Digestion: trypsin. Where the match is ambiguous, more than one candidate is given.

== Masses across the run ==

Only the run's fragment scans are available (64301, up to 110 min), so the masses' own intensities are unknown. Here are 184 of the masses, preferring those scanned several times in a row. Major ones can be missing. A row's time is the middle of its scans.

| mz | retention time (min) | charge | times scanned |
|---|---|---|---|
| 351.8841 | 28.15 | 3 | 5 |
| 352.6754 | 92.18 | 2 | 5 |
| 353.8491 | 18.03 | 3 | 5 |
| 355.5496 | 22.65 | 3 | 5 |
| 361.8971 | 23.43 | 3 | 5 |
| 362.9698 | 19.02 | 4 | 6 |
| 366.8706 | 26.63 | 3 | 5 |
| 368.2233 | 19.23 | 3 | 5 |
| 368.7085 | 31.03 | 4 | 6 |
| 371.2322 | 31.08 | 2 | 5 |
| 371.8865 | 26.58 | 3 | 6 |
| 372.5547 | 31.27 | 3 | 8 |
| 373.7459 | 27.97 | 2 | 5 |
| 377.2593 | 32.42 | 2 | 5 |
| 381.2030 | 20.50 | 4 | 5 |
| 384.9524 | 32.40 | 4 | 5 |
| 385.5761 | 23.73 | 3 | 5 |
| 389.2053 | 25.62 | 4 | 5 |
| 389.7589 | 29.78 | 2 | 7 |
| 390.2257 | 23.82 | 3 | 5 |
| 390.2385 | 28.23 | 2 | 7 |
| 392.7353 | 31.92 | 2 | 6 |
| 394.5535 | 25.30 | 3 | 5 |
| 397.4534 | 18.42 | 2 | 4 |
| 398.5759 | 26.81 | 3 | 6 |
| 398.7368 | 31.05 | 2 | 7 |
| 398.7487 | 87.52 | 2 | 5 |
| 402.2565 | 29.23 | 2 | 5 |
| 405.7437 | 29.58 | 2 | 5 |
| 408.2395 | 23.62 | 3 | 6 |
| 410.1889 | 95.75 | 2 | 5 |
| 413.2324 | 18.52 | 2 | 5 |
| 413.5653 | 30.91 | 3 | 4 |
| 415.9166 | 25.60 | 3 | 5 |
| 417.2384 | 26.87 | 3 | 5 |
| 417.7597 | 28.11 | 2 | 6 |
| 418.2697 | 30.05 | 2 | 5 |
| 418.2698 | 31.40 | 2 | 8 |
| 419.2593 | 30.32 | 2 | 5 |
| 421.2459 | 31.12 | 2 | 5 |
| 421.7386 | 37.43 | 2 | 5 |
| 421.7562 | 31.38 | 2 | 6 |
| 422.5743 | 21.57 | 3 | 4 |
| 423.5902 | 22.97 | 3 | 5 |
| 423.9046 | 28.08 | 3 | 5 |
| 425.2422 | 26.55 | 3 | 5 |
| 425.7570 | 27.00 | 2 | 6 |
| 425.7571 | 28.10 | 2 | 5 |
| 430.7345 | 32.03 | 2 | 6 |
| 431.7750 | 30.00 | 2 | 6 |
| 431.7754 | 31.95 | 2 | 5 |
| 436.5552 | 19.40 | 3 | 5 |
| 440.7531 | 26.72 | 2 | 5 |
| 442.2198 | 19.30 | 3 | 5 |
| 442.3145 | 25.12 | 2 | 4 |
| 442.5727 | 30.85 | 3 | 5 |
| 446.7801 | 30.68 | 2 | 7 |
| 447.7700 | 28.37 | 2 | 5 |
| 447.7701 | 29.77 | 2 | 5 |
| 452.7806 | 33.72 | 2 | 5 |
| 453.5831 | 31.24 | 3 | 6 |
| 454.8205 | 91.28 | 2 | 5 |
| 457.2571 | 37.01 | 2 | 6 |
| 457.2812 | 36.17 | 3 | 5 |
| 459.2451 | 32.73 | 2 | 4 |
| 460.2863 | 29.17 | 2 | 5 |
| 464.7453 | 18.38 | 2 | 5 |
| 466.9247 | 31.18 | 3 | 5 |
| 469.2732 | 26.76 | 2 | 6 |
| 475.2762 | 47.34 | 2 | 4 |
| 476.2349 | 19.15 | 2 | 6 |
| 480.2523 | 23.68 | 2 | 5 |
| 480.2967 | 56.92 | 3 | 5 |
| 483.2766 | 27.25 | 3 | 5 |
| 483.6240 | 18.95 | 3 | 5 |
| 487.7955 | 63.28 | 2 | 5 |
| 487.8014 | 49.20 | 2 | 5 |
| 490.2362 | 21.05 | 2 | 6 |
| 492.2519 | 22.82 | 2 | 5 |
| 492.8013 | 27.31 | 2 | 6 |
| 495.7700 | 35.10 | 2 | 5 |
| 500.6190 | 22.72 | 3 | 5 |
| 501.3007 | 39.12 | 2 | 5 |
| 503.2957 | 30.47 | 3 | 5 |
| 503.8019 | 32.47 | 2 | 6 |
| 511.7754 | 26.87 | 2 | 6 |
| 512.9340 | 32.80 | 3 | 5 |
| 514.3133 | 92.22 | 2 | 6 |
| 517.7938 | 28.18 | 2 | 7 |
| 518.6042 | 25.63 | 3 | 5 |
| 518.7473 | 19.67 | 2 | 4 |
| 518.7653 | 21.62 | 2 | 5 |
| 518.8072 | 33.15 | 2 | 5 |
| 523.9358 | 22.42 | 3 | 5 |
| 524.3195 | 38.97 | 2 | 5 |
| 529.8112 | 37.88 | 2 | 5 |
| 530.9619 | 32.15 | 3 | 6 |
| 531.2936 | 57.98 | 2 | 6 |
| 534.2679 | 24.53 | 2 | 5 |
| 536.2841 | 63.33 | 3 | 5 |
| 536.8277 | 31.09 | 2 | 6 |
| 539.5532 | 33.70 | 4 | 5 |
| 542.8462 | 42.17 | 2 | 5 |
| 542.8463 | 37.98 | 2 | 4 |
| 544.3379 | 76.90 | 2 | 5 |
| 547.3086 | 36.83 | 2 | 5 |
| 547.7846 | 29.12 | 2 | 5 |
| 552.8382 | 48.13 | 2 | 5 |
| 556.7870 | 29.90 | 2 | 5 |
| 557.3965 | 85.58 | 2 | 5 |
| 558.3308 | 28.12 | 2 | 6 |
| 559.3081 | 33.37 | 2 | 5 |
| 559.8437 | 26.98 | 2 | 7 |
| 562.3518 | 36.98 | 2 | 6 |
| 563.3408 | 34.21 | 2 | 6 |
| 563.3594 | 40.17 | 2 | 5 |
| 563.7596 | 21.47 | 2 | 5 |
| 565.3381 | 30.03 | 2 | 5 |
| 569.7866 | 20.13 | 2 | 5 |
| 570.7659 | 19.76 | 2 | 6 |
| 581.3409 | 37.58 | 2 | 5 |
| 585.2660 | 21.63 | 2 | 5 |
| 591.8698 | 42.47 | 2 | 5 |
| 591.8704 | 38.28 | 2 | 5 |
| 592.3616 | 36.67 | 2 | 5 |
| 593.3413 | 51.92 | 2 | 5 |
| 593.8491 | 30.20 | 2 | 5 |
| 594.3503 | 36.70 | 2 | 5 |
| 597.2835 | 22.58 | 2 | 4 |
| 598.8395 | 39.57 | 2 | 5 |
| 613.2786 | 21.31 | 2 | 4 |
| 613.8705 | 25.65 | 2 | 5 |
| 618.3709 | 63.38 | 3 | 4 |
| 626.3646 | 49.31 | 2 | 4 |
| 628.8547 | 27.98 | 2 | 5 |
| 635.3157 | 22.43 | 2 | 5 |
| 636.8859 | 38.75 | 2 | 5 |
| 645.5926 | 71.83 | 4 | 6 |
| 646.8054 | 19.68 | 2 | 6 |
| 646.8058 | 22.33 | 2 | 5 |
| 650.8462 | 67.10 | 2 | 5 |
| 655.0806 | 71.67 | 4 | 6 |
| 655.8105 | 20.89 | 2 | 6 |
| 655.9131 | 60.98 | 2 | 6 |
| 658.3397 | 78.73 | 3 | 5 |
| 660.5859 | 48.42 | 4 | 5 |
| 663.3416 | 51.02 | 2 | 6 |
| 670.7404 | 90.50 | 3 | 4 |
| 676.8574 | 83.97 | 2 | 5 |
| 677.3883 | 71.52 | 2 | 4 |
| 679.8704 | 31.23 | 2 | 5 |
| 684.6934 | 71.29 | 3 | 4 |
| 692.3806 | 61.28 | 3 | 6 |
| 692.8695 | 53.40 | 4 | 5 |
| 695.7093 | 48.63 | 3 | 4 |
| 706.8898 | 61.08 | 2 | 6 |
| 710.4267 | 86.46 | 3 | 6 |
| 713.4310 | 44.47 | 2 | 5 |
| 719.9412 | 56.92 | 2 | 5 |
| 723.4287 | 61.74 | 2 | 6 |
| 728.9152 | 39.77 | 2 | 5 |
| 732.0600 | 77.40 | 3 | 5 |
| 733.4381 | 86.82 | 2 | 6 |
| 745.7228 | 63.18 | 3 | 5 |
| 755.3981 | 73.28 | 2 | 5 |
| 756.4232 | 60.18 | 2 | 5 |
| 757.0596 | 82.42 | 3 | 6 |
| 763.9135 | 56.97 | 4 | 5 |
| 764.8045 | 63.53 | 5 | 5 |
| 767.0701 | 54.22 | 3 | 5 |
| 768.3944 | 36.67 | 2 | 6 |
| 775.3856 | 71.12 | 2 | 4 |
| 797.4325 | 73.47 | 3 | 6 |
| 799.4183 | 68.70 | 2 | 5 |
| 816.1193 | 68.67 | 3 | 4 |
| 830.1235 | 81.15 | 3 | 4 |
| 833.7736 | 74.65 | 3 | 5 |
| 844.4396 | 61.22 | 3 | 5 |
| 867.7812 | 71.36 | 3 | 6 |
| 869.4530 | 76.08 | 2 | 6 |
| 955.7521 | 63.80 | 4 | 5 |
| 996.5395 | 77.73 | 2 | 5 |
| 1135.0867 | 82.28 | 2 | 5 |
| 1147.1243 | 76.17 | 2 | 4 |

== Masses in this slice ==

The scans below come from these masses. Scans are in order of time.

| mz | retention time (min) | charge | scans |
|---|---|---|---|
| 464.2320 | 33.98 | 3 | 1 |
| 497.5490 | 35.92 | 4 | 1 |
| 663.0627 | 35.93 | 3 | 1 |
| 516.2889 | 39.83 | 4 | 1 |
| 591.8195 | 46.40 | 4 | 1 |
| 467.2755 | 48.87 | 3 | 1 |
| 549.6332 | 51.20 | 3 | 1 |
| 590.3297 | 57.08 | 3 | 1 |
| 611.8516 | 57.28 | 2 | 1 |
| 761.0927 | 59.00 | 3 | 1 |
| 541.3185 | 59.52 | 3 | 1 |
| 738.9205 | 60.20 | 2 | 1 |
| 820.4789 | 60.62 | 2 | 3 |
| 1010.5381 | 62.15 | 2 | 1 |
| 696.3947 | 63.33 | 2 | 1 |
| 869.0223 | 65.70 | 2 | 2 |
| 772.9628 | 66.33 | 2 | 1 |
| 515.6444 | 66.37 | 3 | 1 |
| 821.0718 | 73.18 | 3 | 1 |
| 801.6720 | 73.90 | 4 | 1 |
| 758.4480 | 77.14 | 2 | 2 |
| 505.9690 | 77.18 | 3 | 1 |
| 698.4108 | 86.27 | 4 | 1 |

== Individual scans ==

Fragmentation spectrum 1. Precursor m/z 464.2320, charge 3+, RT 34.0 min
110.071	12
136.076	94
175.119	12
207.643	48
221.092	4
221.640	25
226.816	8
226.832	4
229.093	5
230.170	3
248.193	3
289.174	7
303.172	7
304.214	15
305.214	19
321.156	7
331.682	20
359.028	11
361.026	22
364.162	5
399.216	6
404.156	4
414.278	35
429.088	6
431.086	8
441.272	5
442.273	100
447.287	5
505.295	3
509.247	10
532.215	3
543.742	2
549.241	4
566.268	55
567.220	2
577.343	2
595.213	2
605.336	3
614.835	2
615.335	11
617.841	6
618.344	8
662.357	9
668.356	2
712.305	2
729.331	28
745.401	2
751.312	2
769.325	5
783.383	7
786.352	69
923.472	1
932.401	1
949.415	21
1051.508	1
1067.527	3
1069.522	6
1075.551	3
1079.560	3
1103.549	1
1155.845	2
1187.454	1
Assignment: (+304.21)-HYGYGGNYR (prob. 0.99)
Fragment matches:
110.071	12	Imm-H
136.076	94	Imm-Y
175.119	12	y1
207.643	48	?
221.092	4	int YG
221.640	25	b1++
226.816	8	?
226.832	4	?
229.093	5	int GGN
230.170	3	?
248.193	3	?
289.174	7	?
303.172	7	b2++
304.214	15	?
305.214	19	intact tag
321.156	7	y2-NH3
331.682	20	b3++
359.028	11	?
361.026	22	?
364.162	5	?
399.216	6	?
404.156	4	?
414.278	35	a1
429.088	6	?
431.086	8	?
441.272	5	?
442.273	100	b1
447.287	5	?
505.295	3	?
509.247	10	y4
532.215	3	?
543.742	2	?
549.241	4	y5-NH3
566.268	55	y5
567.220	2	?
577.343	2	a2
595.213	2	?
605.336	3	b2
614.835	2	?
615.335	11	?
617.841	6	?
618.344	8	?
662.357	9	b3
668.356	2	?
712.305	2	y6-NH3
729.331	28	y6
745.401	2	?
751.312	2	?
769.325	5	y7-NH3
783.383	7	?
786.352	69	y7
923.472	1	?
932.401	1	?
949.415	21	y8
1051.508	1	?
1067.527	3	?
1069.522	6	?
1075.551	3	?
1079.560	3	?
1103.549	1	?
1155.845	2	?
1187.454	1	?

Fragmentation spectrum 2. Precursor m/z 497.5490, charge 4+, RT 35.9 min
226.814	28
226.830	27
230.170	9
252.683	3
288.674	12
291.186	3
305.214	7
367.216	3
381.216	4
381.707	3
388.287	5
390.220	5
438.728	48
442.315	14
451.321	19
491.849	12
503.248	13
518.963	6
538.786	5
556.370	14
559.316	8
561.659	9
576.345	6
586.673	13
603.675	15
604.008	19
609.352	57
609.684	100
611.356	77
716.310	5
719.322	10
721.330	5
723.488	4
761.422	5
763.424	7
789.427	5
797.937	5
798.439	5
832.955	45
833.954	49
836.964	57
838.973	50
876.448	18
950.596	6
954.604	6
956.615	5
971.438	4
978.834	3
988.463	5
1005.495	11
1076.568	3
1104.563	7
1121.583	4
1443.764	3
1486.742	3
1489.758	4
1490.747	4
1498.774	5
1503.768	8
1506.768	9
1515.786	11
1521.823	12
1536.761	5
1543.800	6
Assignment: (+304.21)-RDANDEVK(+304.21)K(+304.21) (prob. 0.99)
Fragment matches:
226.814	28	?
226.830	27	?
230.170	9	?
252.683	3	?
288.674	12	b2++
291.186	3	?
305.214	7	intact tag
367.216	3	?
381.216	4	b4++
381.707	3	?
388.287	5	?
390.220	5	?
438.728	48	b5++
442.315	14	y2++
451.321	19	y1
491.849	12	y3++
503.248	13	b6++
518.963	6	?
538.786	5	?
556.370	14	y4++
559.316	8	b2-NH3
561.659	9	?
576.345	6	b2
586.673	13	?
603.675	15	?
604.008	19	?
609.352	57	?
609.684	100	?
611.356	77	?
716.310	5	?
719.322	10	?
721.330	5	?
723.488	4	?
761.422	5	b4
763.424	7	?
789.427	5	?
797.937	5	?
798.439	5	?
832.955	45	?
833.954	49	?
836.964	57	?
838.973	50	?
876.448	18	b5
950.596	6	?
954.604	6	?
956.615	5	?
971.438	4	?
978.834	3	?
988.463	5	b6-NH3
1005.495	11	b6
1076.568	3	a7
1104.563	7	b7
1121.583	4	?
1443.764	3	?
1486.742	3	?
1489.758	4	?
1490.747	4	?
1498.774	5	?
1503.768	8	?
1506.768	9	?
1515.786	11	?
1521.823	12	?
1536.761	5	?
1543.800	6	?

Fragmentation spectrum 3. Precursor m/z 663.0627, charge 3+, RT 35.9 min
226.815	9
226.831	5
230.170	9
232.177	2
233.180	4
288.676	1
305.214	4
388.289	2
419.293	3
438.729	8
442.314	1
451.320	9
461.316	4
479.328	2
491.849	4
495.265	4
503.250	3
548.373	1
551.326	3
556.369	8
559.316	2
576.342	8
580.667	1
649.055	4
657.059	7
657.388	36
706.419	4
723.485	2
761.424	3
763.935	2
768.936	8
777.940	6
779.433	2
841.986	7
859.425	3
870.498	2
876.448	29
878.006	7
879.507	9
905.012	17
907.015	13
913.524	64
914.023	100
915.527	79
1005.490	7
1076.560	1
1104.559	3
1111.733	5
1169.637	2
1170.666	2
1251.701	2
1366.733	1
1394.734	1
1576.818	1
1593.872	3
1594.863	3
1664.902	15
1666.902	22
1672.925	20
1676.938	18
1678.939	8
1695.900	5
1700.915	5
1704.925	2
Same neutral mass as scan 2, in a different charge state and at about the same time. Recurring here: scan 2's b5++, b6, b6++, b7, y1, y2++, y3++ and y4++.
Assignment: (+304.21)-RDANDEVK(+304.21)K(+304.21) (prob. 0.99)
Fragment matches:
226.815	9	?
226.831	5	?
230.170	9	?
232.177	2	?
233.180	4	?
288.676	1	b2++
305.214	4	intact tag
388.289	2	?
419.293	3	?
438.729	8	b5++
442.314	1	y2++
451.320	9	y1
461.316	4	b1
479.328	2	?
491.849	4	y3++
495.265	4	?
503.250	3	b6++
548.373	1	?
551.326	3	?
556.369	8	y4++
559.316	2	b2-NH3
576.342	8	b2
580.667	1	?
649.055	4	?
657.059	7	p-H2O+++
657.388	36	p-NH3+++
706.419	4	y7++
723.485	2	?
761.424	3	b4
763.935	2	y8++
768.936	8	b8++
777.940	6	?
779.433	2	?
841.986	7	?
859.425	3	b5-NH3
870.498	2	?
876.448	29	b5
878.006	7	?
879.507	9	?
905.012	17	?
907.015	13	?
913.524	64	?
914.023	100	?
915.527	79	?
1005.490	7	b6
1076.560	1	a7
1104.559	3	b7
1111.733	5	y4
1169.637	2	?
1170.666	2	?
1251.701	2	?
1366.733	1	?
1394.734	1	?
1576.818	1	?
1593.872	3	?
1594.863	3	?
1664.902	15	?
1666.902	22	?
1672.925	20	?
1676.938	18	?
1678.939	8	?
1695.900	5	?
1700.915	5	?
1704.925	2	?

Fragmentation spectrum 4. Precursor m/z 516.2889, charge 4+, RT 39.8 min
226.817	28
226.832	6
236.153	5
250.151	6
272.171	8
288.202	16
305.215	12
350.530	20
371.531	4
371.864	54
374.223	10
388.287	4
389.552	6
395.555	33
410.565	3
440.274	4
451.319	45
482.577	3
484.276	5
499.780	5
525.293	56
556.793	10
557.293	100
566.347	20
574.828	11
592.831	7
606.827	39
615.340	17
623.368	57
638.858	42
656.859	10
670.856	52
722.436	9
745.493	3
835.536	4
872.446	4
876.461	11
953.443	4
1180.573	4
Assignment: (+304.21)-GHVRPM(+15.99)DVQVGDK(+304.21) (prob. 0.99)
Fragment matches:
226.817	28	?
226.832	6	?
236.153	5	?
250.151	6	b2++
272.171	8	?
288.202	16	?
305.215	12	intact tag
350.530	20	?
371.531	4	?
371.864	54	b7+++
374.223	10	?
388.287	4	?
389.552	6	?
395.555	33	?
410.565	3	?
440.274	4	?
451.319	45	y1
482.577	3	?
484.276	5	?
499.780	5	b6++
525.293	56	?
556.793	10	?
557.293	100	b7++
566.347	20	y2
574.828	11	?
592.831	7	?
606.827	39	b8++
615.340	17	?
623.368	57	y3
638.858	42	?
656.859	10	?
670.856	52	b9++
722.436	9	y4
745.493	3	?
835.536	4	?
872.446	4	?
876.461	11	?
953.443	4	?
1180.573	4	?

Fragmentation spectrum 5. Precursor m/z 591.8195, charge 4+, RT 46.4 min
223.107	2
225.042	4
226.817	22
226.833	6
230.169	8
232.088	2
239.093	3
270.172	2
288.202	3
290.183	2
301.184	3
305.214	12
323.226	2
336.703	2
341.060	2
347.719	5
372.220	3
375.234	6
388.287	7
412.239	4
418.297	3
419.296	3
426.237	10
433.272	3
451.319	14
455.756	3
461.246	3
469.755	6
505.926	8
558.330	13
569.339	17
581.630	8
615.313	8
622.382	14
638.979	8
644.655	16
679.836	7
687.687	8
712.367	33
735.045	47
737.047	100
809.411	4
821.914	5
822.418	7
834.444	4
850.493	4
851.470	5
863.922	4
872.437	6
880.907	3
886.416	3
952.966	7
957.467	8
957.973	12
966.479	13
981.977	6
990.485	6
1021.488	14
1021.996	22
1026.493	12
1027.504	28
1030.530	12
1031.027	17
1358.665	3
Assignment: (+304.21)-RGGFESYQERVEGNK(+304.21) (prob. 0.99)
Fragment matches:
223.107	2	?
225.042	4	?
226.817	22	?
226.833	6	?
230.169	8	?
232.088	2	?
239.093	3	?
270.172	2	?
288.202	3	?
290.183	2	?
301.184	3	?
305.214	12	intact tag
323.226	2	?
336.703	2	?
341.060	2	?
347.719	5	?
372.220	3	?
375.234	6	?
388.287	7	?
412.239	4	?
418.297	3	?
419.296	3	?
426.237	10	b5++
433.272	3	?
451.319	14	y1
455.756	3	?
461.246	3	b6-NH3++
469.755	6	b6++
505.926	8	?
558.330	13	b3-NH3
569.339	17	?
581.630	8	b12+++
615.313	8	b8++
622.382	14	y3
638.979	8	?
644.655	16	?
679.836	7	b9++
687.687	8	?
712.367	33	?
735.045	47	?
737.047	100	?
809.411	4	?
821.914	5	y11++
822.418	7	y11++ 13C
834.444	4	b5-NH3
850.493	4	y5
851.470	5	b5
863.922	4	?
872.437	6	?
880.907	3	?
886.416	3	?
952.966	7	?
957.467	8	b14++
957.973	12	b14++ 13C
966.479	13	?
981.977	6	?
990.485	6	?
1021.488	14	?
1021.996	22	?
1026.493	12	?
1027.504	28	?
1030.530	12	?
1031.027	17	?
1358.665	3	b9

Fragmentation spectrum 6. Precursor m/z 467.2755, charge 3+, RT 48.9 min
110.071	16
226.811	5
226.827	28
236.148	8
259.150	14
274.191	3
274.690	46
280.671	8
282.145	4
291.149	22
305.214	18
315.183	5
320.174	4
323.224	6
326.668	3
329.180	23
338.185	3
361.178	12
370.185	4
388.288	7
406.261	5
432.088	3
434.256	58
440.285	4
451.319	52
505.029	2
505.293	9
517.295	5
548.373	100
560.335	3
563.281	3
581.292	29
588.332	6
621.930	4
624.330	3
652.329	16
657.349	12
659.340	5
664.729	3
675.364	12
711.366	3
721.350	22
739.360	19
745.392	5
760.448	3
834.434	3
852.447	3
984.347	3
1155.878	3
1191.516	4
Assignment: (+304.21)-EM(+15.99)ASLPK(+304.21) (prob. 0.99)
Fragment matches:
110.071	16	?
226.811	5	?
226.827	28	?
236.148	8	?
259.150	14	?
274.191	3	?
274.690	46	y2++
280.671	8	?
282.145	4	?
291.149	22	?
305.214	18	intact tag
315.183	5	?
320.174	4	?
323.224	6	?
326.668	3	?
329.180	23	?
338.185	3	?
361.178	12	?
370.185	4	?
388.288	7	?
406.261	5	a1
432.088	3	?
434.256	58	b1
440.285	4	?
451.319	52	y1
505.029	2	?
505.293	9	?
517.295	5	b2-CH4SO
548.373	100	y2
560.335	3	?
563.281	3	b2-H2O
581.292	29	b2
588.332	6	b3-CH4SO
621.930	4	?
624.330	3	a3
652.329	16	b3
657.349	12	?
659.340	5	?
664.729	3	?
675.364	12	b4-CH4SO
711.366	3	a4
721.350	22	b4-H2O
739.360	19	b4
745.392	5	?
760.448	3	?
834.434	3	b5-H2O
852.447	3	b5
984.347	3	?
1155.878	3	?
1191.516	4	?

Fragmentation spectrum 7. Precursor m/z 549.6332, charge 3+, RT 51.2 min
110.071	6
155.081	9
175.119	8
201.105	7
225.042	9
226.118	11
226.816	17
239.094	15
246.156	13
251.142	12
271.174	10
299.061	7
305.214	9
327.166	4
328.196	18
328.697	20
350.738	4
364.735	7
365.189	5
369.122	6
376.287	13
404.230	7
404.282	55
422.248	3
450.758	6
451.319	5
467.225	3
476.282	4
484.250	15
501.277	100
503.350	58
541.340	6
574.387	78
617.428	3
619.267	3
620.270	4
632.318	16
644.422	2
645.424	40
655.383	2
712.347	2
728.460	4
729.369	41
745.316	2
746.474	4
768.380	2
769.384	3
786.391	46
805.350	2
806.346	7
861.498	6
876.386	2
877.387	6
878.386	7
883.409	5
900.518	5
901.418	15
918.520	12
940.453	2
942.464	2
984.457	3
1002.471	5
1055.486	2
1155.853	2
Assignment: (+304.21)-VVAATDGPMPQTR (prob. 0.99)
Fragment matches:
110.071	6	?
155.081	9	int GP
175.119	8	y1
201.105	7	?
225.042	9	?
226.118	11	int PQ
226.816	17	?
239.094	15	?
246.156	13	?
251.142	12	y4++
271.174	10	?
299.061	7	?
305.214	9	intact tag
327.166	4	int PQT
328.196	18	?
328.697	20	?
350.738	4	?
364.735	7	?
365.189	5	y6++
369.122	6	?
376.287	13	a1
404.230	7	?
404.282	55	b1
422.248	3	?
450.758	6	?
451.319	5	?
467.225	3	?
476.282	4	?
484.250	15	y4-NH3
501.277	100	y4
503.350	58	b2
541.340	6	?
574.387	78	b3
617.428	3	a4
619.267	3	?
620.270	4	?
632.318	16	y5
644.422	2	?
645.424	40	b4
655.383	2	?
712.347	2	y6-NH3
728.460	4	b5-H2O
729.369	41	y6
745.316	2	?
746.474	4	b5
768.380	2	y7-H2O
769.384	3	?
786.391	46	y7
805.350	2	?
806.346	7	?
861.498	6	b6
876.386	2	?
877.387	6	?
878.386	7	?
883.409	5	y8-H2O
900.518	5	b7-H2O
901.418	15	y8
918.520	12	b7
940.453	2	?
942.464	2	?
984.457	3	y9-H2O
1002.471	5	y9
1055.486	2	y10-H2O
1155.853	2	?

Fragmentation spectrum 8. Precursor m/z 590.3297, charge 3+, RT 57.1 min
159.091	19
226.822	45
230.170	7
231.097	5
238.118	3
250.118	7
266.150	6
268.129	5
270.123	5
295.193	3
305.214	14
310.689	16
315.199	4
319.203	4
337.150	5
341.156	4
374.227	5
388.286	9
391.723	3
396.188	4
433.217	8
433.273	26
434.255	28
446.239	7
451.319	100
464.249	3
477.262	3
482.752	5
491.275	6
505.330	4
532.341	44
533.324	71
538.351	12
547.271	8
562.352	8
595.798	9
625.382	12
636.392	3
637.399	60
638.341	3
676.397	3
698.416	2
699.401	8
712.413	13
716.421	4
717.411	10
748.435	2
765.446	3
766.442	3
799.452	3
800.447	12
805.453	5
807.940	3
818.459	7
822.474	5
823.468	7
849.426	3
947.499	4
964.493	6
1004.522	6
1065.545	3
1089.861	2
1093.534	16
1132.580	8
Assignment: (+304.21)-Q(+0.98)VPSTEGQWK(+304.21) (prob. 0.85)
Fragment matches:
159.091	19	Imm-W
226.822	45	?
230.170	7	?
231.097	5	int TE
238.118	3	?
250.118	7	?
266.150	6	?
268.129	5	?
270.123	5	?
295.193	3	?
305.214	14	intact tag
310.689	16	y2-NH3++
315.199	4	?
319.203	4	y2++
337.150	5	?
341.156	4	?
374.227	5	?
388.286	9	?
391.723	3	?
396.188	4	?
433.217	8	?
433.273	26	?
434.255	28	b1
446.239	7	?
451.319	100	y1
464.249	3	?
477.262	3	?
482.752	5	?
491.275	6	?
505.330	4	a2
532.341	44	?
533.324	71	b2
538.351	12	?
547.271	8	?
562.352	8	?
595.798	9	?
625.382	12	?
636.392	3	?
637.399	60	y2
638.341	3	?
676.397	3	?
698.416	2	?
699.401	8	b4-H2O
712.413	13	?
716.421	4	?
717.411	10	b4
748.435	2	y3-NH3
765.446	3	?
766.442	3	?
799.452	3	?
800.447	12	b5-H2O
805.453	5	y4-NH3
807.940	3	?
818.459	7	b5
822.474	5	y4
823.468	7	?
849.426	3	?
947.499	4	b6
964.493	6	?
1004.522	6	b7
1065.545	3	?
1089.861	2	?
1093.534	16	?
1132.580	8	b8

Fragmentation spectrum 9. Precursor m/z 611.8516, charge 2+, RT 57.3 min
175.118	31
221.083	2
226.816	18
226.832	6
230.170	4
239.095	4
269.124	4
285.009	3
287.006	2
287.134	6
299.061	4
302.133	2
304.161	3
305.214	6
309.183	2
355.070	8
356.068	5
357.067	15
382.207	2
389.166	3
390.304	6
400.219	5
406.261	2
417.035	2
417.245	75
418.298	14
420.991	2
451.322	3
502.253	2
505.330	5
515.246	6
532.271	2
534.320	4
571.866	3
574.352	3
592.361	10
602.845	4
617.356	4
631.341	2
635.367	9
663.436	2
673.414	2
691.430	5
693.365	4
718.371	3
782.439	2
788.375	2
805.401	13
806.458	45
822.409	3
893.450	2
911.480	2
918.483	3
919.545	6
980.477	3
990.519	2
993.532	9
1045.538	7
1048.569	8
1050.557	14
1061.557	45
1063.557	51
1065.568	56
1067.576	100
Assignment: (+304.21)-LSSVDLER (prob. 0.99)
Fragment matches:
175.118	31	y1
221.083	2	?
226.816	18	?
226.832	6	?
230.170	4	?
239.095	4	?
269.124	4	?
285.009	3	?
287.006	2	?
287.134	6	y2-NH3
299.061	4	?
302.133	2	int SVD
304.161	3	y2
305.214	6	intact tag
309.183	2	?
355.070	8	?
356.068	5	?
357.067	15	?
382.207	2	?
389.166	3	int SSVD
390.304	6	a1
400.219	5	y3-NH3
406.261	2	?
417.035	2	?
417.245	75	y3
418.298	14	b1
420.991	2	?
451.322	3	?
502.253	2	?
505.330	5	b2
515.246	6	y4-NH3
532.271	2	y4
534.320	4	?
571.866	3	?
574.352	3	b3-H2O
592.361	10	b3
602.845	4	p-H2O++
617.356	4	?
631.341	2	y5
635.367	9	?
663.436	2	a4
673.414	2	b4-H2O
691.430	5	b4
693.365	4	?
718.371	3	y6
782.439	2	?
788.375	2	y7-NH3
805.401	13	y7
806.458	45	b5
822.409	3	?
893.450	2	?
911.480	2	?
918.483	3	?
919.545	6	b6
980.477	3	?
990.519	2	?
993.532	9	?
1045.538	7	?
1048.569	8	?
1050.557	14	?
1061.557	45	?
1063.557	51	?
1065.568	56	?
1067.576	100	?
Looks chimeric with: (+304.21)-TQTFASAEANAVYR (3+), giving 534.32 -> b2; 635.37 -> b3; 693.37 -> y6; 782.44 -> b4; 822.41 -> y7; 893.45 -> y8; 980.48 -> y9

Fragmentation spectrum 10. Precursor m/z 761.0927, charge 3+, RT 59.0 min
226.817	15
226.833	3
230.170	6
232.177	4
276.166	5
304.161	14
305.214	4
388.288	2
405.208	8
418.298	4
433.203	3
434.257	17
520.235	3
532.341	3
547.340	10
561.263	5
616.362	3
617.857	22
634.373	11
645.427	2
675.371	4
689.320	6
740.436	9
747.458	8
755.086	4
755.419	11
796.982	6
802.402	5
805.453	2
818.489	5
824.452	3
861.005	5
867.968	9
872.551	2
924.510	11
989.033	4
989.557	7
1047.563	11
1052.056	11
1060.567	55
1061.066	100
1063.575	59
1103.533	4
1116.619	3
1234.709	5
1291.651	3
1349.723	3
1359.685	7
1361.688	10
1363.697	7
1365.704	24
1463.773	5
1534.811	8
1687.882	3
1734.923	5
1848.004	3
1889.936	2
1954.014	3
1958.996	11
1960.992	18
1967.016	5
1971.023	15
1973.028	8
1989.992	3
Assignment: (+304.21)-EISIANDK(+304.21)LQQEER (prob. 0.99)
Fragment matches:
226.817	15	?
226.833	3	?
230.170	6	?
232.177	4	?
276.166	5	?
304.161	14	y2
305.214	4	intact tag
388.288	2	?
405.208	8	?
418.298	4	?
433.203	3	y3
434.257	17	b1
520.235	3	?
532.341	3	?
547.340	10	b2
561.263	5	y4
616.362	3	b3-H2O
617.857	22	y7++
634.373	11	b3
645.427	2	?
675.371	4	y8++
689.320	6	y5
740.436	9	b8++
747.458	8	b4
755.086	4	p-H2O+++
755.419	11	p-NH3+++
796.982	6	b9++
802.402	5	y6
805.453	2	?
818.489	5	b5
824.452	3	y11++
861.005	5	b10++
867.968	9	y12++
872.551	2	?
924.510	11	y13++
989.033	4	?
989.557	7	b12++
1047.563	11	b7
1052.056	11	?
1060.567	55	?
1061.066	100	?
1063.575	59	?
1103.533	4	?
1116.619	3	?
1234.709	5	y7
1291.651	3	?
1349.723	3	y8
1359.685	7	?
1361.688	10	?
1363.697	7	?
1365.704	24	?
1463.773	5	y9
1534.811	8	y10
1687.882	3	?
1734.923	5	y12
1848.004	3	y13
1889.936	2	?
1954.014	3	?
1958.996	11	?
1960.992	18	?
1967.016	5	?
1971.023	15	?
1973.028	8	?
1989.992	3	?
Looks chimeric with: (+304.21)-LNLQVEDETR (2+), giving 276.17 -> y2; 405.21 -> y3; 520.24 -> y4; 532.34 -> b2; 645.43 -> b3; 872.55 -> b5; 1103.53 -> y9; 1116.62 -> b7

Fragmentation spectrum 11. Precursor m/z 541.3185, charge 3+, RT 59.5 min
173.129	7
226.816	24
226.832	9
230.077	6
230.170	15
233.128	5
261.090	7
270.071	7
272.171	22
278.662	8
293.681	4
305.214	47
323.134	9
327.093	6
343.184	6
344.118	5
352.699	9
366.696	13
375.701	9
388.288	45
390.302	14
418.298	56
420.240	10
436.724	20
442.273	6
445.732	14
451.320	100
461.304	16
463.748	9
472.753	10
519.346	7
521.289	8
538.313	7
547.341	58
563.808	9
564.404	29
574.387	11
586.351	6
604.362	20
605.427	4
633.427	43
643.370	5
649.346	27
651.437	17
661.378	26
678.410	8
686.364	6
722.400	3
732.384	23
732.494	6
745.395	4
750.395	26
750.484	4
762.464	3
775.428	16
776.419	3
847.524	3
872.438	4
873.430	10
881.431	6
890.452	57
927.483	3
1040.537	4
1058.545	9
Assignment: (+304.21)-LEGGNDVS(-18.01)LK(+304.21) (prob. 0.90)
Fragment matches:
173.129	7	?
226.816	24	?
226.832	9	?
230.077	6	int ND
230.170	15	?
233.128	5	?
261.090	7	?
270.071	7	?
272.171	22	?
278.662	8	?
293.681	4	?
305.214	47	intact tag
323.134	9	?
327.093	6	?
343.184	6	?
344.118	5	int GGND
352.699	9	?
366.696	13	?
375.701	9	?
388.288	45	?
390.302	14	a1
418.298	56	b1
420.240	10	?
436.724	20	?
442.273	6	?
445.732	14	?
451.320	100	y1
461.304	16	?
463.748	9	?
472.753	10	?
519.346	7	a2
521.289	8	?
538.313	7	y8++
547.341	58	b2
563.808	9	?
564.404	29	y2
574.387	11	?
586.351	6	b3-H2O
604.362	20	b3
605.427	4	?
633.427	43	y3
643.370	5	b4-H2O
649.346	27	?
651.437	17	?
661.378	26	b4
678.410	8	?
686.364	6	?
722.400	3	?
732.384	23	?
732.494	6	y4
745.395	4	?
750.395	26	?
750.484	4	?
762.464	3	?
775.428	16	b5
776.419	3	?
847.524	3	y5
872.438	4	b6-H2O
873.430	10	b6-NH3
881.431	6	?
890.452	57	b6
927.483	3	?
1040.537	4	b8-H2O
1058.545	9	b8

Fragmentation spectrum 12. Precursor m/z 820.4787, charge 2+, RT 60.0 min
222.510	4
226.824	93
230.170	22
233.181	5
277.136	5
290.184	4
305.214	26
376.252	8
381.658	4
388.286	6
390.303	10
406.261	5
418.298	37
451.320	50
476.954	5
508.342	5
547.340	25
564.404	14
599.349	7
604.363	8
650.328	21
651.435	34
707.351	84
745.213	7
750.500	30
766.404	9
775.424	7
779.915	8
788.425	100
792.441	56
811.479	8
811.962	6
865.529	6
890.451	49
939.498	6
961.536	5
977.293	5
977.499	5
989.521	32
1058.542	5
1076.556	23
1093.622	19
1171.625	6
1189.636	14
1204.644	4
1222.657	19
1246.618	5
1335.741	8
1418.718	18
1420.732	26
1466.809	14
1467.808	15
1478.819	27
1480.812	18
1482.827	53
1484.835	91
Relative to scan 11, the neutral mass is about 18.01 Da heavier. Shared peaks include scan 11's b1, b2, b3, b5, b6, y1 and y2. Shifted by that mass: scan 11's b8 to 1076.56, y3 to 651.44, y4 to 750.50, y5 to 865.53.
Assignment: (+304.21)-LEGGNDVSLK(+304.21) (prob. 0.99)
Fragment matches:
222.510	4	?
226.824	93	?
230.170	22	?
233.181	5	?
277.136	5	?
290.184	4	?
305.214	26	intact tag
376.252	8	?
381.658	4	?
388.286	6	?
390.303	10	a1
406.261	5	?
418.298	37	b1
451.320	50	y1
476.954	5	?
508.342	5	?
547.340	25	b2
564.404	14	y2
599.349	7	?
604.363	8	b3
650.328	21	?
651.435	34	y3
707.351	84	?
745.213	7	?
750.500	30	y4
766.404	9	?
775.424	7	b5
779.915	8	?
788.425	100	?
792.441	56	?
811.479	8	p-H2O++
811.962	6	p-NH3++
865.529	6	y5
890.451	49	b6
939.498	6	?
961.536	5	?
977.293	5	?
977.499	5	?
989.521	32	b7
1058.542	5	b8-H2O
1076.556	23	b8
1093.622	19	y8
1171.625	6	b9-H2O
1189.636	14	b9
1204.644	4	y9-H2O
1222.657	19	y9
1246.618	5	?
1335.741	8	?
1418.718	18	?
1420.732	26	?
1466.809	14	?
1467.808	15	?
1478.819	27	?
1480.812	18	?
1482.827	53	?
1484.835	91	?

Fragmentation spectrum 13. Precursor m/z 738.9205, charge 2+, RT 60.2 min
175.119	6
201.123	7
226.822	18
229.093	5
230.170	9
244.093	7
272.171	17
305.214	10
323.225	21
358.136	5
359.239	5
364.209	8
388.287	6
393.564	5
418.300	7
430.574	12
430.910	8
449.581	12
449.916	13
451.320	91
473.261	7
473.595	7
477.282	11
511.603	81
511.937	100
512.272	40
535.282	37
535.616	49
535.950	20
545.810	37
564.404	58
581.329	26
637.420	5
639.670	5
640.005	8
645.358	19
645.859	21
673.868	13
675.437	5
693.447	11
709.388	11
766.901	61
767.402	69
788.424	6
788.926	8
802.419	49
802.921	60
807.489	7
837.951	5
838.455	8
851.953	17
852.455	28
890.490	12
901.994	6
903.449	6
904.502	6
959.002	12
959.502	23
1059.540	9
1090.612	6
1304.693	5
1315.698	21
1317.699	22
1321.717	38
Assignment: (+304.21)-LGVSNDVELAR (prob. 0.75)
Fragment matches:
175.119	6	y1
201.123	7	?
226.822	18	?
229.093	5	?
230.170	9	?
244.093	7	?
272.171	17	?
305.214	10	intact tag
323.225	21	?
358.136	5	?
359.239	5	y3
364.209	8	?
388.287	6	?
393.564	5	?
418.300	7	b1
430.574	12	?
430.910	8	?
449.581	12	?
449.916	13	?
451.320	91	?
473.261	7	?
473.595	7	?
477.282	11	?
511.603	81	?
511.937	100	?
512.272	40	?
535.282	37	?
535.616	49	?
535.950	20	?
545.810	37	?
564.404	58	?
581.329	26	?
637.420	5	?
639.670	5	?
640.005	8	?
645.358	19	?
645.859	21	?
673.868	13	?
675.437	5	?
693.447	11	?
709.388	11	?
766.901	61	?
767.402	69	?
788.424	6	?
788.926	8	?
802.419	49	?
802.921	60	?
807.489	7	?
837.951	5	?
838.455	8	?
851.953	17	?
852.455	28	?
890.490	12	b6
901.994	6	?
903.449	6	y8
904.502	6	?
959.002	12	?
959.502	23	?
1059.540	9	y10
1090.612	6	?
1304.693	5	?
1315.698	21	?
1317.699	22	?
1321.717	38	?

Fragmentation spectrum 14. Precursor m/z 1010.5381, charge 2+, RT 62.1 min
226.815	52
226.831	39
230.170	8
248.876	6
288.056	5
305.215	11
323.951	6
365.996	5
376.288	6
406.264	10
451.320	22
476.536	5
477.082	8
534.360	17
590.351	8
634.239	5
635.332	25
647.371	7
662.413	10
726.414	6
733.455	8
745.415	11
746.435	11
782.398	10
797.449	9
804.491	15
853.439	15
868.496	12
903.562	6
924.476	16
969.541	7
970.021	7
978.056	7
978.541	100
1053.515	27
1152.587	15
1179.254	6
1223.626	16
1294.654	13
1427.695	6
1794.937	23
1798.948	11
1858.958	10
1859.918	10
Assignment: (+304.21)-TNDFAAEVAAQM(+15.99)K(+304.21) (prob. 0.99)
Fragment matches:
226.815	52	?
226.831	39	?
230.170	8	?
248.876	6	?
288.056	5	?
305.215	11	intact tag
323.951	6	?
365.996	5	?
376.288	6	?
406.264	10	b1
451.320	22	y1
476.536	5	?
477.082	8	?
534.360	17	y2-CH4SO
590.351	8	?
634.239	5	?
635.332	25	b3
647.371	7	?
662.413	10	y3-CH4SO
726.414	6	y3
733.455	8	y4-CH4SO
745.415	11	?
746.435	11	?
782.398	10	b4
797.449	9	y4
804.491	15	y5-CH4SO
853.439	15	b5
868.496	12	y5
903.562	6	y6-CH4SO
924.476	16	b6
969.541	7	?
970.021	7	?
978.056	7	?
978.541	100	p-CH4SO++
1053.515	27	b7
1152.587	15	b8
1179.254	6	?
1223.626	16	b9
1294.654	13	b10
1427.695	6	?
1794.937	23	?
1798.948	11	?
1858.958	10	?
1859.918	10	?

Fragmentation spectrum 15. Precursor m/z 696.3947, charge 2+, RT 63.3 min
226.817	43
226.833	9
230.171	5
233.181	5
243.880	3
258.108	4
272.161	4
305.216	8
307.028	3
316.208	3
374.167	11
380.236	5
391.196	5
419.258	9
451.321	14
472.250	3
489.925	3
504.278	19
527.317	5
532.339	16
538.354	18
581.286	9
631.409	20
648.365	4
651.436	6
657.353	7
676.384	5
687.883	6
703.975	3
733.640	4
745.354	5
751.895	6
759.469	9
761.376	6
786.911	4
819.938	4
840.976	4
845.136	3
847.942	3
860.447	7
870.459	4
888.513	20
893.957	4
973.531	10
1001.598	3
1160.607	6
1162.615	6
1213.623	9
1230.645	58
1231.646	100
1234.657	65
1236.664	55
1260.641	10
Assignment: (+304.21)-NLVQEISER (prob. 0.99)
Fragment matches:
226.817	43	?
226.833	9	?
230.171	5	?
233.181	5	?
243.880	3	?
258.108	4	?
272.161	4	?
305.216	8	intact tag
307.028	3	?
316.208	3	?
374.167	11	y3-NH3
380.236	5	?
391.196	5	y3
419.258	9	b1
451.321	14	?
472.250	3	?
489.925	3	?
504.278	19	y4
527.317	5	?
532.339	16	b2
538.354	18	?
581.286	9	?
631.409	20	b3
648.365	4	?
651.436	6	?
657.353	7	?
676.384	5	?
687.883	6	p-NH3++
703.975	3	?
733.640	4	?
745.354	5	?
751.895	6	?
759.469	9	b4
761.376	6	y6
786.911	4	?
819.938	4	?
840.976	4	?
845.136	3	?
847.942	3	?
860.447	7	y7
870.459	4	?
888.513	20	b5
893.957	4	?
973.531	10	y8
1001.598	3	b6
1160.607	6	?
1162.615	6	?
1213.623	9	?
1230.645	58	?
1231.646	100	?
1234.657	65	?
1236.664	55	?
1260.641	10	?

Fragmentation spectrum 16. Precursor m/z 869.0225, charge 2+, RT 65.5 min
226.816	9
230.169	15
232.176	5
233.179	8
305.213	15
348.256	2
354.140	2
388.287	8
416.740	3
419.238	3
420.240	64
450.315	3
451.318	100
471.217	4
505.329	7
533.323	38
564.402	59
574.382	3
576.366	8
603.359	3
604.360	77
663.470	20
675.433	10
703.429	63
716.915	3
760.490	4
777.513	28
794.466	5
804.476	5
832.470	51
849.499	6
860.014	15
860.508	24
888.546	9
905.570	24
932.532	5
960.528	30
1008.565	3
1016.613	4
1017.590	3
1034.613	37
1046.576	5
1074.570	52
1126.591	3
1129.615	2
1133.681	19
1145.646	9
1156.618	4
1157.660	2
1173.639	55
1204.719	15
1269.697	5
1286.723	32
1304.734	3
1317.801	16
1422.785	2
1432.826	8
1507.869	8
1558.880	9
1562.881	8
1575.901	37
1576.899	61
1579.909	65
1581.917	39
Assignment: (+304.21)-DLAVEQNVIK(+304.21) (prob. 0.99)
Fragment matches:
226.816	9	?
230.169	15	?
232.176	5	?
233.179	8	?
305.213	15	intact tag
348.256	2	?
354.140	2	?
388.287	8	?
416.740	3	?
419.238	3	?
420.240	64	b1
450.315	3	?
451.318	100	y1
471.217	4	int VEQN
505.329	7	a2
533.323	38	b2
564.402	59	y2
574.382	3	?
576.366	8	a3
603.359	3	?
604.360	77	b3
663.470	20	y3
675.433	10	a4
703.429	63	b4
716.915	3	?
760.490	4	y4-NH3
777.513	28	y4
794.466	5	?
804.476	5	a5
832.470	51	b5
849.499	6	?
860.014	15	p-H2O++
860.508	24	p-NH3++
888.546	9	y5-NH3
905.570	24	y5
932.532	5	a6
960.528	30	b6
1008.565	3	?
1016.613	4	?
1017.590	3	y6-NH3
1034.613	37	y6
1046.576	5	a7
1074.570	52	b7
1126.591	3	?
1129.615	2	?
1133.681	19	y7
1145.646	9	a8
1156.618	4	b8-NH3
1157.660	2	?
1173.639	55	b8
1204.719	15	y8
1269.697	5	b9-NH3
1286.723	32	b9
1304.734	3	?
1317.801	16	y9
1422.785	2	?
1432.826	8	?
1507.869	8	?
1558.880	9	?
1562.881	8	?
1575.901	37	?
1576.899	61	?
1579.909	65	?
1581.917	39	?

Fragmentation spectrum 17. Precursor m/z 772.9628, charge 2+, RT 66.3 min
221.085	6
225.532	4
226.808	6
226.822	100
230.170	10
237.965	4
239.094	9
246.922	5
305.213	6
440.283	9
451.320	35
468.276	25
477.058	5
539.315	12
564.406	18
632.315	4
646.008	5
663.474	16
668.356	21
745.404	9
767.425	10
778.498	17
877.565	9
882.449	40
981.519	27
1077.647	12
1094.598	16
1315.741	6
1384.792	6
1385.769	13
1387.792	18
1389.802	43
Assignment: (+304.21)-YAQ(+0.98)VDVIK(+304.21) (prob. 0.99)
Fragment matches:
221.085	6	?
225.532	4	?
226.808	6	?
226.822	100	?
230.170	10	?
237.965	4	?
239.094	9	?
246.922	5	?
305.213	6	intact tag
440.283	9	a1
451.320	35	y1
468.276	25	b1
477.058	5	?
539.315	12	b2
564.406	18	y2
632.315	4	?
646.008	5	?
663.474	16	y3
668.356	21	b3
745.404	9	?
767.425	10	b4
778.498	17	y4
877.565	9	y5
882.449	40	b5
981.519	27	b6
1077.647	12	y7
1094.598	16	b7
1315.741	6	?
1384.792	6	?
1385.769	13	?
1387.792	18	?
1389.802	43	?

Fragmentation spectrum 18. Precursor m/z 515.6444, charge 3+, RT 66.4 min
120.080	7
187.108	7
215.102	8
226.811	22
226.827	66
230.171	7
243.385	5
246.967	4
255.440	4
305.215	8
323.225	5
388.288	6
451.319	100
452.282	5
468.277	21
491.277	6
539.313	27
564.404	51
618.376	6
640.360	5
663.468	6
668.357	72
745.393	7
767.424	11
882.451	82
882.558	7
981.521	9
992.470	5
The same neutral mass as scan 17, in a different charge state and at about the same time. The peaks in common include scan 17's b2, b3, b4, b5, b6, y1, y2 and y3.
Assignment: (+304.21)-YAQ(+0.98)VDVIK(+304.21) (prob. 0.99)
Fragment matches:
120.080	7	?
187.108	7	int VD-CO
215.102	8	int VD
226.811	22	?
226.827	66	?
230.171	7	?
243.385	5	?
246.967	4	?
255.440	4	?
305.215	8	intact tag
323.225	5	?
388.288	6	?
451.319	100	y1
452.282	5	?
468.277	21	b1
491.277	6	?
539.313	27	b2
564.404	51	y2
618.376	6	?
640.360	5	a3
663.468	6	y3
668.357	72	b3
745.393	7	?
767.424	11	b4
882.451	82	b5
882.558	7	?
981.521	9	b6
992.470	5	?

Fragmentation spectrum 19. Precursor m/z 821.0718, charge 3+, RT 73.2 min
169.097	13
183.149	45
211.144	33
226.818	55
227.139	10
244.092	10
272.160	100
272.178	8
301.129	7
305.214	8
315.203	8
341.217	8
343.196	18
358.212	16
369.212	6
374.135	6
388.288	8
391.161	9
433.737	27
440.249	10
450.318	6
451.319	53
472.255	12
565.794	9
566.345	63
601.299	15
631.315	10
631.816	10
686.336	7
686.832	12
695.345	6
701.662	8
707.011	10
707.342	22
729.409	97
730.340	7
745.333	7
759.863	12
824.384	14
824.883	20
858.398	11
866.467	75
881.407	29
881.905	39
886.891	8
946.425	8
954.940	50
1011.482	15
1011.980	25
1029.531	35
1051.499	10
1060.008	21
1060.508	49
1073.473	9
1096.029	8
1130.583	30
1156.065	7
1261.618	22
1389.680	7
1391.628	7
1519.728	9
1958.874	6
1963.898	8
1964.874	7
Assignment: TGIAPLFNEEQMTYHYDK(+304.21) (prob. 0.99)
Fragment matches:
169.097	13	int AP
183.149	45	int PL-CO
211.144	33	int PL
226.818	55	?
227.139	10	?
244.092	10	int NE
272.160	100	b3
272.178	8	?
301.129	7	int YH
305.214	8	intact tag
315.203	8	a4
341.217	8	?
343.196	18	b4
358.212	16	int PLF
369.212	6	?
374.135	6	?
388.288	8	?
391.161	9	int FNE
433.737	27	y4++
440.249	10	b5
450.318	6	?
451.319	53	y1
472.255	12	int PLFN
565.794	9	y6++
566.345	63	y2
601.299	15	int PLFNE
631.315	10	y7++
631.816	10	y7++ 13C
686.336	7	y8-H2O++
686.832	12	y8-NH3++
695.345	6	y8++
701.662	8	?
707.011	10	?
707.342	22	?
729.409	97	y3
730.340	7	int PLFNEE
745.333	7	?
759.863	12	y9++
824.384	14	y10++
824.883	20	y10++ 13C
858.398	11	?
866.467	75	y4
881.407	29	y11++
881.905	39	y11++ 13C
886.891	8	?
946.425	8	y12-NH3++
954.940	50	y12++
1011.482	15	y13++
1011.980	25	y13++ 13C
1029.531	35	y5
1051.499	10	y14-NH3++
1060.008	21	y14++
1060.508	49	y14++ 13C
1073.473	9	?
1096.029	8	?
1130.583	30	y6
1156.065	7	?
1261.618	22	y7
1389.680	7	y8
1391.628	7	?
1519.728	9	?
1958.874	6	?
1963.898	8	?
1964.874	7	?

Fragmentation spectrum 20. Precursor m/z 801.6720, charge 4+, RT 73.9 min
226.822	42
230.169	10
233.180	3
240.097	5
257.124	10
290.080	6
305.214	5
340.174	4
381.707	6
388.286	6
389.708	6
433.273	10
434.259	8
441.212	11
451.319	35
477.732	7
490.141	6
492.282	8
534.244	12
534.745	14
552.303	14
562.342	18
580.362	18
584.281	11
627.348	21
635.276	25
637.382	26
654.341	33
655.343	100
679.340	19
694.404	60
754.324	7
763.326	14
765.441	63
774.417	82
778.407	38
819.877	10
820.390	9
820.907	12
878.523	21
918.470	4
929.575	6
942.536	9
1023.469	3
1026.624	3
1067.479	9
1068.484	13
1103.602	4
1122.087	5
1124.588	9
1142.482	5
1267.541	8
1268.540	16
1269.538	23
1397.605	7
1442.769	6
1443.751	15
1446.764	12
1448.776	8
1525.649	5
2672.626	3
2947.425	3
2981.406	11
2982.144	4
Assignment: (+304.21)-RGEDIIDFSMGNPDGATPPHIVEK(+304.21) (prob. 0.90)
Fragment matches:
226.822	42	?
230.169	10	?
233.180	3	?
240.097	5	?
257.124	10	?
290.080	6	?
305.214	5	intact tag
340.174	4	?
381.707	6	b4++
388.286	6	?
389.708	6	?
433.273	10	?
434.259	8	?
441.212	11	?
451.319	35	y1
477.732	7	?
490.141	6	?
492.282	8	?
534.244	12	?
534.745	14	?
552.303	14	b7++
562.342	18	y7++
580.362	18	y2
584.281	11	?
627.348	21	?
635.276	25	?
637.382	26	?
654.341	33	?
655.343	100	?
679.340	19	?
694.404	60	?
754.324	7	?
763.326	14	?
765.441	63	?
774.417	82	y12-NH3++
778.407	38	?
819.877	10	?
820.390	9	?
820.907	12	?
878.523	21	?
918.470	4	?
929.575	6	y5
942.536	9	?
1023.469	3	?
1026.624	3	y6
1067.479	9	?
1068.484	13	?
1103.602	4	b7
1122.087	5	?
1124.588	9	?
1142.482	5	?
1267.541	8	?
1268.540	16	?
1269.538	23	?
1397.605	7	?
1442.769	6	?
1443.751	15	?
1446.764	12	?
1448.776	8	?
1525.649	5	?
2672.626	3	?
2947.425	3	?
2981.406	11	?
2982.144	4	?

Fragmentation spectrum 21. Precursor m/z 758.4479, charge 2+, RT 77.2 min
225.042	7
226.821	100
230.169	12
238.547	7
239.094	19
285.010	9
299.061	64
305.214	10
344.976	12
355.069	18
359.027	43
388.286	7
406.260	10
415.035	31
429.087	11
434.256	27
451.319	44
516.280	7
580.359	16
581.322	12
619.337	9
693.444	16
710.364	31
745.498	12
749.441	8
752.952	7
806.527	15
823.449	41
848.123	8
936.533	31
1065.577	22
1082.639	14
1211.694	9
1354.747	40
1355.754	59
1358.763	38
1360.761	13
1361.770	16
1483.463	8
Assignment: (+304.21)-EFELLEK(+304.21) (prob. 0.99)
Fragment matches:
225.042	7	?
226.821	100	?
230.169	12	?
238.547	7	?
239.094	19	?
285.010	9	?
299.061	64	?
305.214	10	intact tag
344.976	12	?
355.069	18	?
359.027	43	?
388.286	7	?
406.260	10	a1
415.035	31	?
429.087	11	?
434.256	27	b1
451.319	44	y1
516.280	7	?
580.359	16	y2
581.322	12	b2
619.337	9	?
693.444	16	y3
710.364	31	b3
745.498	12	?
749.441	8	p-H2O++
752.952	7	?
806.527	15	y4
823.449	41	b4
848.123	8	?
936.533	31	b5
1065.577	22	b6
1082.639	14	y6
1211.694	9	?
1354.747	40	?
1355.754	59	?
1358.763	38	?
1360.761	13	?
1361.770	16	?
1483.463	8	?

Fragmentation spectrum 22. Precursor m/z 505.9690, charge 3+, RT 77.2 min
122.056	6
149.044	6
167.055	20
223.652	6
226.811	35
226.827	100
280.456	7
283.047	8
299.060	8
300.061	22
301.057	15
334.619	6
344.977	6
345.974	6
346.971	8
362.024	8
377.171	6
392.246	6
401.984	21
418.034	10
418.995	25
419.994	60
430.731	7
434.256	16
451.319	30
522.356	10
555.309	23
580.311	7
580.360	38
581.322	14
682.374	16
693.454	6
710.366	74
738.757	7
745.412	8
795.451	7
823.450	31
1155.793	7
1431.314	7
The same neutral mass as scan 21, at another charge and at about the same time. Recurring here: scan 21's b1, b2, b3, b4, y1 and y2.
Assignment: (+304.21)-EFELLEK(+304.21) (prob. 0.99)
Fragment matches:
122.056	6	?
149.044	6	?
167.055	20	?
223.652	6	?
226.811	35	?
226.827	100	?
280.456	7	?
283.047	8	?
299.060	8	?
300.061	22	?
301.057	15	?
334.619	6	?
344.977	6	?
345.974	6	?
346.971	8	?
362.024	8	?
377.171	6	?
392.246	6	?
401.984	21	?
418.034	10	?
418.995	25	?
419.994	60	?
430.731	7	?
434.256	16	b1
451.319	30	y1
522.356	10	?
555.309	23	?
580.311	7	?
580.360	38	y2
581.322	14	b2
682.374	16	a3
693.454	6	?
710.366	74	b3
738.757	7	?
745.412	8	?
795.451	7	a4
823.450	31	b4
1155.793	7	?
1431.314	7	?

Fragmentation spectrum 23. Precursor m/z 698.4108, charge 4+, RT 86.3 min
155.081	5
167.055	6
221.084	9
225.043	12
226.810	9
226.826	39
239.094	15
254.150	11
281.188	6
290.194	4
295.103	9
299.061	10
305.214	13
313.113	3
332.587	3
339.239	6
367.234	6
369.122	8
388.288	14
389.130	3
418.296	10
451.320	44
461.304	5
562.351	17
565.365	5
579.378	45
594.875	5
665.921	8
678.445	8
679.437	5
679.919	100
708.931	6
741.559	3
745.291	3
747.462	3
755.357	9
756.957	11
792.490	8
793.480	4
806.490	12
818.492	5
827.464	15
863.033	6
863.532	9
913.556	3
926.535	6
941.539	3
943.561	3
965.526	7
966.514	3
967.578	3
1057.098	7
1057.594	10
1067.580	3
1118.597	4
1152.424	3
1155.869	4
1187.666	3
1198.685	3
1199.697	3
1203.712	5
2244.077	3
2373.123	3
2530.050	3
Assignment: (+304.21)-IFDFVK(+304.21)PGVITGDDVQK(+304.21) (prob. 0.99)
Fragment matches:
155.081	5	int PG
167.055	6	?
221.084	9	?
225.043	12	?
226.810	9	?
226.826	39	?
239.094	15	?
254.150	11	int PGV
281.188	6	?
290.194	4	y2++
295.103	9	?
299.061	10	?
305.214	13	intact tag
313.113	3	?
332.587	3	?
339.239	6	?
367.234	6	int PGVI
369.122	8	?
388.288	14	?
389.130	3	int TGDD
418.296	10	b1
451.320	44	y1
461.304	5	?
562.351	17	y2-NH3
565.365	5	b2
579.378	45	y2
594.875	5	?
665.921	8	?
678.445	8	y3
679.437	5	?
679.919	100	b6++
708.931	6	?
741.559	3	?
745.291	3	?
747.462	3	?
755.357	9	?
756.957	11	b8++
792.490	8	?
793.480	4	y4
806.490	12	b9++
818.492	5	?
827.464	15	b4
863.033	6	b10++
863.532	9	b10++ 13C
913.556	3	b11++
926.535	6	b5
941.539	3	?
943.561	3	?
965.526	7	y6
966.514	3	?
967.578	3	?
1057.098	7	b14++
1057.594	10	b14++ 13C
1067.580	3	?
1118.597	4	?
1152.424	3	?
1155.869	4	?
1187.666	3	?
1198.685	3	?
1199.697	3	?
1203.712	5	?
2244.077	3	?
2373.123	3	?
2530.050	3	?

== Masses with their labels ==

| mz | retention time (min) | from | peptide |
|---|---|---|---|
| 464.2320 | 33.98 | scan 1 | (+304.21)-HYGYGGNYR |
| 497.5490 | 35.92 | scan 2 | (+304.21)-RDANDEVK(+304.21)K(+304.21) |
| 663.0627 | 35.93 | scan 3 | (+304.21)-RDANDEVK(+304.21)K(+304.21) |
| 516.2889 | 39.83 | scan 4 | (+304.21)-GHVRPM(+15.99)DVQVGDK(+304.21) |
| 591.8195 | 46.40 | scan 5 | (+304.21)-RGGFESYQERVEGNK(+304.21) |
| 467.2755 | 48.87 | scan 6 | (+304.21)-EM(+15.99)ASLPK(+304.21) |
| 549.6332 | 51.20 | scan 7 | (+304.21)-VVAATDGPMPQTR |
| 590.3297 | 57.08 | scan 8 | (+304.21)-Q(+0.98)VPSTEGQWK(+304.21) |
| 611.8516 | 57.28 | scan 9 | (+304.21)-LSSVDLER |
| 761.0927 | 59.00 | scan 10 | (+304.21)-EISIANDK(+304.21)LQQEER |
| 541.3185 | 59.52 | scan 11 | (+304.21)-LEGGNDVS(-18.01)LK(+304.21) |
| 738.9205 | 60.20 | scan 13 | (+304.21)-LGVSNDVELAR (uncertain) |
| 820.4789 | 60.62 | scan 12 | (+304.21)-LEGGNDVSLK(+304.21) |
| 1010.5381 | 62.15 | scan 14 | (+304.21)-TNDFAAEVAAQM(+15.99)K(+304.21) |
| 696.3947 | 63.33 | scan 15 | (+304.21)-NLVQEISER |
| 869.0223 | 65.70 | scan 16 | (+304.21)-DLAVEQNVIK(+304.21) |
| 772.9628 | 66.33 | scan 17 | (+304.21)-YAQ(+0.98)VDVIK(+304.21) |
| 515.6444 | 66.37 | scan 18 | (+304.21)-YAQ(+0.98)VDVIK(+304.21) |
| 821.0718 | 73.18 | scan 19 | TGIAPLFNEEQMTYHYDK(+304.21) |
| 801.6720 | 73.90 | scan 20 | (+304.21)-RGEDIIDFSMGNPDGATPPHIVEK(+304.21) |
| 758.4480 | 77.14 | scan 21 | (+304.21)-EFELLEK(+304.21) |
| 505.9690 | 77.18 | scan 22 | (+304.21)-EFELLEK(+304.21) |
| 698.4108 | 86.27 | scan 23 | (+304.21)-IFDFVK(+304.21)PGVITGDDVQK(+304.21) |